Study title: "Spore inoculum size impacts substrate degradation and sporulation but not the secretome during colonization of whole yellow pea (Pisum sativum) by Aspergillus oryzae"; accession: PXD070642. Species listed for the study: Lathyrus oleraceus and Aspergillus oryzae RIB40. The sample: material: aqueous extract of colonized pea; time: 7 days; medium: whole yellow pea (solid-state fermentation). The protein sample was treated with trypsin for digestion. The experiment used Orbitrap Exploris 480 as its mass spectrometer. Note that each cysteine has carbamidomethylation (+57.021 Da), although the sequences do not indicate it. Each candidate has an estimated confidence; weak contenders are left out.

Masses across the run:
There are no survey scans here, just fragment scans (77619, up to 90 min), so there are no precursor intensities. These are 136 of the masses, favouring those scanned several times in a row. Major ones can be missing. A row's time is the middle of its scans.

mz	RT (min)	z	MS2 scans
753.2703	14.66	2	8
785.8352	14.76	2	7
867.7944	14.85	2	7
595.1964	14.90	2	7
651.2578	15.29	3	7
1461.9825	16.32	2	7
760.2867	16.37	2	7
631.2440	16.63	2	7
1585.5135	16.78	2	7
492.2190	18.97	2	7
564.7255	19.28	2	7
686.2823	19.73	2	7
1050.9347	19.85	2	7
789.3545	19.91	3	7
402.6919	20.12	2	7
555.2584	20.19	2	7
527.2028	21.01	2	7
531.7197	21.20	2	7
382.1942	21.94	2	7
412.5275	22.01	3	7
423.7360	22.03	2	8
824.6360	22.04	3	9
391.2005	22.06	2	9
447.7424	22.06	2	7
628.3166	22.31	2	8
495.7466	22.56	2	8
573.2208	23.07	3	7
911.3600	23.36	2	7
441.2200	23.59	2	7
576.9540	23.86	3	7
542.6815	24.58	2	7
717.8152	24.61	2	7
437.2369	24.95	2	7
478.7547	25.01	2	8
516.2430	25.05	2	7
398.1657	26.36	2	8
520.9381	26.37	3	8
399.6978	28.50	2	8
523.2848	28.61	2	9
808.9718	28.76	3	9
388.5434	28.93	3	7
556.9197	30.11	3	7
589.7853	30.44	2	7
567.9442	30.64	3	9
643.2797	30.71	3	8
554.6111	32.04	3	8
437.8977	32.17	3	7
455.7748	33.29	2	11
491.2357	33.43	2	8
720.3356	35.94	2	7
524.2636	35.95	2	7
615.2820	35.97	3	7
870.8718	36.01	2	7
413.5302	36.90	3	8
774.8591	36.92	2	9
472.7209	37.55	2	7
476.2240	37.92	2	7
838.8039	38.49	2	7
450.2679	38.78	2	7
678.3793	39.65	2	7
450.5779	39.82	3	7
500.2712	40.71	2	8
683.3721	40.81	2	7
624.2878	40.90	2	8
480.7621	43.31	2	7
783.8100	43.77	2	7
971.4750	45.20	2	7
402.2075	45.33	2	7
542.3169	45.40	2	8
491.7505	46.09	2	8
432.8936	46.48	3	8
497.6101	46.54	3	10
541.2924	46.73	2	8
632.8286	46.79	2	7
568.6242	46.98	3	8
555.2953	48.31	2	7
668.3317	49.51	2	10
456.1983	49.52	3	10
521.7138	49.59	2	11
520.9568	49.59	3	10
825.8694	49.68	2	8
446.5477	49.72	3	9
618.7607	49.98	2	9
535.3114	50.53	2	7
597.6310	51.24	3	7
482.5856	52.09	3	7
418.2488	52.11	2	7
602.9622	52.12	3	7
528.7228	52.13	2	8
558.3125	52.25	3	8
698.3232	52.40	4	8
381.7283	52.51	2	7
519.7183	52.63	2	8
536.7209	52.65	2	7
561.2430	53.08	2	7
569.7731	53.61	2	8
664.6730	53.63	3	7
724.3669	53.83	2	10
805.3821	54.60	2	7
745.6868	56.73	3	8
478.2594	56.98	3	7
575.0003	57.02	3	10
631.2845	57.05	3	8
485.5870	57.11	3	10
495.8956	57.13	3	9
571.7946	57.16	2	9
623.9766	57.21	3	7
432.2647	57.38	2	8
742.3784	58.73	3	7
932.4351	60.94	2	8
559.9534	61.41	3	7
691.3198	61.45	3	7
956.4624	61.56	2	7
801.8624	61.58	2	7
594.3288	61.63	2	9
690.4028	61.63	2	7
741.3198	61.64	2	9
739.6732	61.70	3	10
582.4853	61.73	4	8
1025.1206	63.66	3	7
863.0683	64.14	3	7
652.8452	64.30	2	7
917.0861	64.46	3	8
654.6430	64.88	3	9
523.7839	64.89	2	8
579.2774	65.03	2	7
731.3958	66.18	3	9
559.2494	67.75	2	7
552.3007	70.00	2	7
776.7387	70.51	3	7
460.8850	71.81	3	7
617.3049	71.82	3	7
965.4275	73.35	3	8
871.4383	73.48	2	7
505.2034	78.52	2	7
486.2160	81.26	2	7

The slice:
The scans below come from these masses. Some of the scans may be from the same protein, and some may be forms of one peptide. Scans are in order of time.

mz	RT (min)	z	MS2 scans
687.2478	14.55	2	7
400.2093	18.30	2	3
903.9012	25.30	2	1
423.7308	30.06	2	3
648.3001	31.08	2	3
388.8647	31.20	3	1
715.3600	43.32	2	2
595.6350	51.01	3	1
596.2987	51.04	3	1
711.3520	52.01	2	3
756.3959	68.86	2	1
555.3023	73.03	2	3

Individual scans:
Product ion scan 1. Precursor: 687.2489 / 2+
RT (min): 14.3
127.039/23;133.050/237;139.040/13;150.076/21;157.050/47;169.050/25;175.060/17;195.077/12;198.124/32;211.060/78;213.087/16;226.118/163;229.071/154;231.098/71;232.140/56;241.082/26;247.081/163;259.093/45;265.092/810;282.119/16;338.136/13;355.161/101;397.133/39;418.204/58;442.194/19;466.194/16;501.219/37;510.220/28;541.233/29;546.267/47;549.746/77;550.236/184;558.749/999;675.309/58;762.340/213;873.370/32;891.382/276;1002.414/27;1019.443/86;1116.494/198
Ion assignments: nothing assigned
Top hit: none found

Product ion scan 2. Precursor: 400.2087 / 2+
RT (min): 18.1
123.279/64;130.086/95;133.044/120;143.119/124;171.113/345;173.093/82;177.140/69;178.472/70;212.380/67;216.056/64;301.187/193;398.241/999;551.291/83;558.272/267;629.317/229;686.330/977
Ion assignments:
* 301.187 = y_3 +PGK
* 398.241 = y_4 +P
* 558.272 = y_5 +C
* 686.330 = y_7 +GA
* 171.113 = b_2 +LG
* 130.086 = y_1-NH3
* 143.119 = a_2
* 133.044 = imm(C(cam))
Top hit: LGACPPGK, very high
Source protein: DNA, SC009 (AO090009000553, Q2UTX6)

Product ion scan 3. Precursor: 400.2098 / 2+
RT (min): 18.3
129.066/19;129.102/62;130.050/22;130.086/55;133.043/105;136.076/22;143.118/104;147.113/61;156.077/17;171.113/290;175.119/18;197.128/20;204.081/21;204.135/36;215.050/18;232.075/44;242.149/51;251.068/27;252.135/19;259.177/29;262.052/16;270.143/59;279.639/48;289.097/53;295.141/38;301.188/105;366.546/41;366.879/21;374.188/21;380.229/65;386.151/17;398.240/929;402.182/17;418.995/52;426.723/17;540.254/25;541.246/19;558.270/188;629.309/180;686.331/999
The same precursor as scan 2 and at about the same time. The peaks in common include scan 2's b_2, y_3, y_4, y_5 and y_7.
Ion assignments:
* 147.113 = y_1 +K
* 204.135 = y_2 +G
* 301.188 = y_3 +P
* 398.240 = y_4 +P
* 558.270 = y_5 +C
* 279.639 = y_5^2
* 629.309 = y_6 +A
* 686.331 = y_7 +G
* 171.113 = b_2 +LG
* 242.149 = b_3 +A
* 402.182 = b_4 +C
* 129.102 = y_1-H2O
* 130.086 = y_1-NH3
* 380.229 = y_4-H2O
* 541.246 = y_5-NH3
* 143.118 = a_2
* 374.188 = a_4
* 129.066 = GA internal
* 204.081 = AC-CO internal
* 232.075 = AC internal
* 252.135 = PPG internal
* 289.097 = GAC internal
* 386.151 = GACP internal
* 133.043 = imm(C(cam))
Top hit: LGACPPGK, very high
Source protein: DNA, SC009 (AO090009000553, Q2UTX6)

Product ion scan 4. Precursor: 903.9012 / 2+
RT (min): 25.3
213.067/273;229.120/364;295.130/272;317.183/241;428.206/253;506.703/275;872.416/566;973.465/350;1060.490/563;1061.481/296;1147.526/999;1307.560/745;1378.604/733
Ion assignments:
* 872.416 = y_8
* 973.465 = y_9 +T
* 1060.490 = y_10 +S
* 1147.526 = y_11 +S
* 1307.560 = y_12 +C
* 1378.604 = y_13 +A
* 229.120 = b_2 +LD
Top hit: LDAQACSSTSSTYATSR as its M+1 isotope, high
Source protein: Purple acid phosphatase (AO090023000038, Q2UII9)

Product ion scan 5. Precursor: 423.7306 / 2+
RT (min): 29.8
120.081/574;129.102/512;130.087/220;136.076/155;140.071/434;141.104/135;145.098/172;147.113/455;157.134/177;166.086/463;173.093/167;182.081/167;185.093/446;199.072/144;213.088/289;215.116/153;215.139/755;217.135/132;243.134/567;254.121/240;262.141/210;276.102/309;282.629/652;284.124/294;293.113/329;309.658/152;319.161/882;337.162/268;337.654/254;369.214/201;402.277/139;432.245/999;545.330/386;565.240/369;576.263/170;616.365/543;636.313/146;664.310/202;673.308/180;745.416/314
Ion assignments:
* 147.113 = y_1 +K
* 262.141 = y_2 +D
* 319.161 = y_3 +G
* 432.245 = y_4 +L
* 545.330 = y_5 +L
* 616.365 = y_6 +A
* 129.102 = y_1-H2O
* 130.087 = y_1-NH3
* 213.088 = b_2-H2O
* 284.124 = b_3-H2O
Top hit: ETALLGDK, very high
Source protein: DNA, SC009 (AO090009000553, Q2UTX6)

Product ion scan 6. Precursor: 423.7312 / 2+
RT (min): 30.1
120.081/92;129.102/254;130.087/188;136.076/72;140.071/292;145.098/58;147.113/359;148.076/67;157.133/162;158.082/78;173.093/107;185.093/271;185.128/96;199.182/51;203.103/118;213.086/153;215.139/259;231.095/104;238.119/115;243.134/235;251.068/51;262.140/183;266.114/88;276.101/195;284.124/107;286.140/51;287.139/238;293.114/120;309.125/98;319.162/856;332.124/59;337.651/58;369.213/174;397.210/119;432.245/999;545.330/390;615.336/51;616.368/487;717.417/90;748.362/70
Same precursor as scan 5 and at about the same time. Shared peaks include that scan's y_1, y_2, y_3, y_4, y_5 and y_6.
Ion assignments:
* 147.113 = y_1 +K
* 262.140 = y_2 +D
* 319.162 = y_3 +G
* 432.245 = y_4 +L
* 545.330 = y_5 +L
* 616.368 = y_6 +A
* 717.417 = y_7 +T
* 231.095 = b_2 +ET
* 129.102 = y_1-H2O
* 130.087 = y_1-NH3
* 213.086 = b_2-H2O
* 284.124 = b_3-H2O
* 397.210 = b_4-H2O
* 203.103 = a_2
* 145.098 = TA-CO internal
* 157.133 = AL-CO internal
* 173.093 = TA internal
* 185.128 = AL internal
* 286.140 = LGD internal
Top hit: ETALLGDK, very high
Source protein: DNA, SC009 (AO090009000553, Q2UTX6)

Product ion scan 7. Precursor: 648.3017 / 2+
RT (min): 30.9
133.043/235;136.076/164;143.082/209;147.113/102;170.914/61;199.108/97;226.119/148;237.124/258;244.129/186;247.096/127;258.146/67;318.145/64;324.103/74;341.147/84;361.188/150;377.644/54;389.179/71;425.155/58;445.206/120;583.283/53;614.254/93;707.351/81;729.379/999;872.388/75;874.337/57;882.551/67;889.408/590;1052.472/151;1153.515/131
Ion assignments:
* 147.113 = y_1 +K
* 729.379 = y_6
* 889.408 = y_7 +C
* 445.206 = y_7^2
* 1052.472 = y_8 +Y
* 1153.515 = y_9 +T
* 143.082 = b_2 +AA
* 244.129 = b_3 +T
* 258.146 = y_2-H2O
* 872.388 = y_7-NH3
* 226.119 = b_3-H2O
* 389.179 = b_4-H2O
* 324.103 = YC internal
* 341.147 = PEN internal
* 133.043 = imm(C(cam))
* 136.076 = imm(Y)
Top hit: AATYCPENIEK, very high
Source protein: DNA, SC009 (AO090009000553, Q2UTX6)

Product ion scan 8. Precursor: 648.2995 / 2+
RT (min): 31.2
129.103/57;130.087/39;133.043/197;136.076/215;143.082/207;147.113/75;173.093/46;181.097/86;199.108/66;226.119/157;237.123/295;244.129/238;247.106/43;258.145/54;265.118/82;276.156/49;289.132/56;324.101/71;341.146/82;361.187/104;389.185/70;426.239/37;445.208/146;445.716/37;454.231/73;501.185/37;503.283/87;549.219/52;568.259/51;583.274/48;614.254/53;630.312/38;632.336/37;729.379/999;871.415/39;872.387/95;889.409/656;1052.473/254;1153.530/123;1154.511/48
The same precursor as scan 7 and at about the same time. Shared peaks include that scan's b_2, b_3, y_1, y_6, y_7, y_7^2, y_8 and y_9.
Ion assignments:
* 147.113 = y_1 +K
* 276.156 = y_2 +E
* 503.283 = y_4 +NI
* 729.379 = y_6 +PE
* 889.409 = y_7 +C
* 445.208 = y_7^2
* 1052.473 = y_8 +Y
* 1153.530 = y_9 +T
* 143.082 = b_2 +AA
* 244.129 = b_3 +T
* 129.103 = y_1-H2O
* 130.087 = y_1-NH3
* 258.145 = y_2-H2O
* 872.387 = y_7-NH3
* 568.259 = y_9-H2O^2
* 226.119 = b_3-H2O
* 389.185 = b_4-H2O
* 549.219 = b_5-H2O
* 173.093 = AT internal
* 237.123 = TY-CO internal
* 247.106 = TY-H2O internal
* 265.118 = TY internal
* 324.101 = YC internal
* 341.146 = PEN internal
* 454.231 = PENI internal
* 583.274 = PENIE internal
* 133.043 = imm(C(cam))
* 136.076 = imm(Y)
Top hit: AATYCPENIEK, very high
Source protein: DNA, SC009 (AO090009000553, Q2UTX6)

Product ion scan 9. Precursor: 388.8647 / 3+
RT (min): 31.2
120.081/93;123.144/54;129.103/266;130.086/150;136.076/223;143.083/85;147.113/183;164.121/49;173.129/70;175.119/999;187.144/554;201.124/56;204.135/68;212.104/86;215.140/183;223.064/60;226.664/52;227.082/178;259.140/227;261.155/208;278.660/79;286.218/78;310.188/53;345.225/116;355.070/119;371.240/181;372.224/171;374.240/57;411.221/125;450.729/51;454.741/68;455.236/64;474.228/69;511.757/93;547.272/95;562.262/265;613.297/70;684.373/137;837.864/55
Ion assignments:
* 147.113 = y_1 +K
* 204.135 = y_2 +G
* 261.155 = y_3 +G
* 374.240 = y_4 +L
* 684.373 = y_6 +FY
* 411.221 = y_7^2 +H
* 454.741 = y_8^2 +S
* 511.757 = y_9^2 +N
* 547.272 = y_10^2 +A
* 143.083 = b_2 +AA
* 129.103 = y_1-H2O
* 130.086 = y_1-NH3
* 120.081 = imm(F)
* 136.076 = imm(Y)
Top hit: AANSHFYLGGK, very high
Source protein: DNA, SC009 (AO090009000553, Q2UTX6)

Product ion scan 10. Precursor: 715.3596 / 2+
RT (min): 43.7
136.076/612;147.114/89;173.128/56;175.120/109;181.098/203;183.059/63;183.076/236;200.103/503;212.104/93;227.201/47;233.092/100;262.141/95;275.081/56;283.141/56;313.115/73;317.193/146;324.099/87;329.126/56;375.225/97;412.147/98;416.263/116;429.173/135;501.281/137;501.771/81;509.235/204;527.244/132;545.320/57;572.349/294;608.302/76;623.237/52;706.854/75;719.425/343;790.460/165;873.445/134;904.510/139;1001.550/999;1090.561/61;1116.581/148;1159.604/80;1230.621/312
Ion assignments:
* 175.120 = y_1 +R
* 317.193 = y_3 +AA
* 416.263 = y_4 +V
* 572.349 = y_6 +GV
* 719.425 = y_7 +F
* 790.460 = y_8 +A
* 904.510 = y_9 +N
* 1001.550 = y_10 +P
* 501.281 = y_10^2
* 1116.581 = y_11 +D
* 1230.621 = y_12 +N
* 200.103 = b_2 +AQ
* 429.173 = b_4 +ND
* 183.076 = b_2-NH3
* 412.147 = b_4-NH3
* 623.237 = b_6-NH3
* 706.854 = prec-NH3^2
* 212.104 = PN internal
* 283.141 = PNA internal
Top hit: AQNDPNAFGVVAAR, very high
Source protein: DNA, SC009 (AO090009000553, Q2UTX6)

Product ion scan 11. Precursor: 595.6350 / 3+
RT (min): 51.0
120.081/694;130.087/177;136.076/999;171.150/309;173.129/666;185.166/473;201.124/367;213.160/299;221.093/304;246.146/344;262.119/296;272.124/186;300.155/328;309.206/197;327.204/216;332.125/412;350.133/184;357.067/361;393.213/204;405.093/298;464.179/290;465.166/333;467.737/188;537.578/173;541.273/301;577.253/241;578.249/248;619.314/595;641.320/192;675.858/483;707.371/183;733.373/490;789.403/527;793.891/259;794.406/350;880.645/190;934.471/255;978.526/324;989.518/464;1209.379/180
Ion assignments:
* 641.320 = y_5
* 934.471 = y_8 +GHV
* 467.737 = y_8^2
* 541.273 = y_9^2 +F
* 619.314 = y_11^2 +GV
* 675.858 = y_12^2 +L
* 733.373 = y_13^2 +D
* 221.093 = b_2 +YG
* 272.124 = GVD internal
* 120.081 = imm(F)
* 136.076 = imm(Y)
Top hit: YGVDLGVFGHVHNSQR, high
Source protein: Purple acid phosphatase (AO090023000038, Q2UII9)

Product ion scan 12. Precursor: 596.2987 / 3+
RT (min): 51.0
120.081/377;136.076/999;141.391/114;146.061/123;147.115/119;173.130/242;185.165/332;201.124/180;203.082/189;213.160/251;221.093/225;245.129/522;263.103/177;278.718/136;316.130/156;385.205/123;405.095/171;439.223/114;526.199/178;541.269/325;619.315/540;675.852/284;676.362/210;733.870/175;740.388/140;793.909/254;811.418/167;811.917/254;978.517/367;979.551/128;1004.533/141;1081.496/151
Ion assignments:
* 740.388 = y_6
* 439.223 = y_7^2 +H
* 541.269 = y_9^2 +FG
* 619.315 = y_11^2 +GV
* 675.852 = y_12^2 +L
* 811.418 = y_15^2 +GVD
* 221.093 = b_2 +YG
* 203.082 = b_2-H2O
* 120.081 = imm(F)
* 136.076 = imm(Y)
* 811.917 = y_15^2 13C
Top hit: YGVDLGVFGHVHNSQR as its M+2 isotope, high
Source protein: Purple acid phosphatase (AO090023000038, Q2UII9)

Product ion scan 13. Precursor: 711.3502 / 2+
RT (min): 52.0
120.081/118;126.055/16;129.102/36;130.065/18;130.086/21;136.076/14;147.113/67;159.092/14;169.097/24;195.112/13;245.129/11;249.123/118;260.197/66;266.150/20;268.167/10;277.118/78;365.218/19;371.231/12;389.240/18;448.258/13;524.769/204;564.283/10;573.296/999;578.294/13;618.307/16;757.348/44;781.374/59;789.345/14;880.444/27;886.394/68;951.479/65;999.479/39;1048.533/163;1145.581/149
Ion assignments:
* 147.113 = y_1 +K
* 260.197 = y_2 +L
* 389.240 = y_3 +E
* 618.307 = y_5 +ND
* 781.374 = y_6 +Y
* 880.444 = y_7 +V
* 951.479 = y_8 +A
* 1048.533 = y_9 +P
* 524.769 = y_9^2
* 1145.581 = y_10 +P
* 573.296 = y_10^2
* 277.118 = b_2 +FE
* 129.102 = y_1-H2O
* 130.086 = y_1-NH3
* 371.231 = y_3-H2O
* 249.123 = a_2
* 169.097 = PA internal
* 195.112 = PP internal
* 266.150 = PPA internal
* 268.167 = PAV internal
* 365.218 = PPAV internal
* 120.081 = imm(F)
* 136.076 = imm(Y)
Top hit: FEPPAVYNDELK, very high
Source protein: DNA, SC010 (AO090010000644, Q2TWA0)

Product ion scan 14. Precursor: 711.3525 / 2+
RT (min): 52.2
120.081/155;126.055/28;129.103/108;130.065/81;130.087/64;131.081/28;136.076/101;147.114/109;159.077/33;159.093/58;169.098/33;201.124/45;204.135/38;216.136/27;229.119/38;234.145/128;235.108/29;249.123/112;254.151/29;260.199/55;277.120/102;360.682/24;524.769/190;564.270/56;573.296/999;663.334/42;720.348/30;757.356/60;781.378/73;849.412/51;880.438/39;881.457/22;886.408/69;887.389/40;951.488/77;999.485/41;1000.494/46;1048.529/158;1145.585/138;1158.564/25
Same precursor as scan 13 and at about the same time. Shared peaks include that scan's y_2, y_6, y_7, y_8, y_9, y_9^2, y_10 and y_10^2.
Ion assignments:
* 147.114 = y_1 +K
* 260.199 = y_2 +L
* 781.378 = y_6
* 880.438 = y_7 +V
* 951.488 = y_8 +A
* 1048.529 = y_9 +P
* 524.769 = y_9^2
* 1145.585 = y_10 +P
* 573.296 = y_10^2
* 277.120 = b_2 +FE
* 129.103 = y_1-H2O
* 130.087 = y_1-NH3
* 249.123 = a_2
* 169.098 = PA internal
* 120.081 = imm(F)
* 136.076 = imm(Y)
Top hit: FEPPAVYNDELK, very high
Source protein: DNA, SC010 (AO090010000644, Q2TWA0)

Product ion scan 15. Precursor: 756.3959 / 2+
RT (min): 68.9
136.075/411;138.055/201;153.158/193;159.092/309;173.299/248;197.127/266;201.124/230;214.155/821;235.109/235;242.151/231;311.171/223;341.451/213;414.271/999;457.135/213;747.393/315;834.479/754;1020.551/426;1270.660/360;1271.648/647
Ion assignments:
* 414.271 = y_4
* 834.479 = y_8
* 1020.551 = y_9 +W
* 1270.660 = y_11 +SY
* 242.151 = b_2 +QI
* 311.171 = b_3-H2O
* 214.155 = a_2
* 747.393 = prec-H2O^2
* 201.124 = IS internal
* 136.075 = imm(Y)
* 159.092 = imm(W)
Top hit: QISYWAFTTPAVK, high
Source protein: DNA, SC010 (AO090010000644, Q2TWA0)

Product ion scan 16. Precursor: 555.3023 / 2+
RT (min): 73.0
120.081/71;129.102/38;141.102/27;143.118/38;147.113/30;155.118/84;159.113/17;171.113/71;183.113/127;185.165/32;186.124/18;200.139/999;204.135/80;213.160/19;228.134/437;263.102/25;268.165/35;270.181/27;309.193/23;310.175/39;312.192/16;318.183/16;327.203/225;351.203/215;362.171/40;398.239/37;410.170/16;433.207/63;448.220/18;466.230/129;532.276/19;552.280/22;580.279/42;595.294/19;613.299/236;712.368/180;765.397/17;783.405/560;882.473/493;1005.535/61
Ion assignments:
* 147.113 = y_1 +K
* 204.135 = y_2 +G
* 351.203 = y_3 +F
* 466.230 = y_4 +D
* 613.299 = y_5 +F
* 712.368 = y_6 +V
* 783.405 = y_7 +A
* 882.473 = y_8 +V
* 228.134 = b_2 +NL
* 327.203 = b_3 +V
* 398.239 = b_4 +A
* 129.102 = y_1-H2O
* 186.124 = y_2-H2O
* 448.220 = y_4-H2O
* 595.294 = y_5-H2O
* 765.397 = y_7-H2O
* 309.193 = b_3-H2O
* 310.175 = b_3-NH3
* 200.139 = a_2
* 143.118 = VA-CO internal
* 171.113 = VA internal
* 185.165 = LV-CO internal
* 213.160 = LV internal
* 263.102 = FD internal
* 270.181 = VAV internal
* 318.183 = AVF internal
* 362.171 = VFD internal
* 410.170 = FDF internal
* 433.207 = AVFD internal
* 120.081 = imm(F)
Top hit: NLVAVFDFGK, very high
Source protein: DNA, SC010 (AO090010000644, Q2TWA0)

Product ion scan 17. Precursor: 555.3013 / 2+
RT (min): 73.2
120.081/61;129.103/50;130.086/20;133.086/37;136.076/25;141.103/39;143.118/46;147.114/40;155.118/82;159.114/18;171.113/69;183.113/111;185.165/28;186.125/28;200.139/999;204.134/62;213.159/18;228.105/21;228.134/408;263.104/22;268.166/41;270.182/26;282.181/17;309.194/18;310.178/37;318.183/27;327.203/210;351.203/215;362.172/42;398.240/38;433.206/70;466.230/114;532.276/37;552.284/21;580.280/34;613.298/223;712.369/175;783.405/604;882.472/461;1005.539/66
Same precursor as scan 16 and at about the same time. Shared peaks include scan 16's y_1, y_2, y_3, y_4, y_5, y_6, y_7 and y_8.
Ion assignments:
* 147.114 = y_1 +K
* 204.134 = y_2 +G
* 351.203 = y_3 +F
* 466.230 = y_4 +D
* 613.298 = y_5 +F
* 712.369 = y_6 +V
* 783.405 = y_7 +A
* 882.472 = y_8 +V
* 228.134 = b_2 +NL
* 327.203 = b_3 +V
* 398.240 = b_4 +A
* 129.103 = y_1-H2O
* 130.086 = y_1-NH3
* 186.125 = y_2-H2O
* 309.194 = b_3-H2O
* 310.178 = b_3-NH3
* 200.139 = a_2
* 143.118 = VA-CO internal
* 171.113 = VA internal
* 185.165 = LV-CO internal
* 213.159 = LV internal
* 263.104 = FD internal
* 270.182 = VAV internal
* 318.183 = AVF internal
* 362.172 = VFD internal
* 433.206 = AVFD internal
* 120.081 = imm(F)
Top hit: NLVAVFDFGK, very high
Source protein: DNA, SC010 (AO090010000644, Q2TWA0)

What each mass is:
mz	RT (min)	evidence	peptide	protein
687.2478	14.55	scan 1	unlabelled	-
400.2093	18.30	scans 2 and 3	LGACPPGK	DNA, SC009 (Q2UTX6)
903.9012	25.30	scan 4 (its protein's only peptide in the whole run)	LDAQACSSTSSTYATSR as its M+1 isotope	Purple acid phosphatase (Q2UII9) (rests on one peptide)
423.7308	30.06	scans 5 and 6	ETALLGDK	DNA, SC009 (Q2UTX6)
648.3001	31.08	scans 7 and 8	AATYCPENIEK	DNA, SC009 (Q2UTX6)
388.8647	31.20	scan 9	AANSHFYLGGK	DNA, SC009 (Q2UTX6)
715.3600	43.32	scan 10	AQNDPNAFGVVAAR	DNA, SC009 (Q2UTX6)
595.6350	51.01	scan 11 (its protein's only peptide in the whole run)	YGVDLGVFGHVHNSQR	Purple acid phosphatase (Q2UII9) (rests on one peptide)
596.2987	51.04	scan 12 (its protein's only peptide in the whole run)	YGVDLGVFGHVHNSQR as its M+2 isotope	Purple acid phosphatase (Q2UII9) (rests on one peptide)
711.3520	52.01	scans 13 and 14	FEPPAVYNDELK	DNA, SC010 (Q2TWA0)
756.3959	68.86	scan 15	QISYWAFTTPAVK	DNA, SC010 (Q2TWA0)
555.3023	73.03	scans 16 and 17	NLVAVFDFGK	DNA, SC010 (Q2TWA0)

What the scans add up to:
- Scans 2, 3, 5, 6, 7, 8, 9 and 10: 5 peptides of DNA, SC009 (AO090009000553, Q2UTX6). These scans cover residues 24-37 and 49-86 of its 213 residues.
- Scans 4, 11 and 12: 2 peptides of Purple acid phosphatase (AO090023000038, Q2UII9). These scans cover residues 71-87 and 391-406 of its 500 residues.
- Scans 13, 14, 15, 16 and 17: 3 peptides of DNA, SC010 (AO090010000644, Q2TWA0). These scans cover residues 263-275, 318-329 and 394-403 of its 417 residues.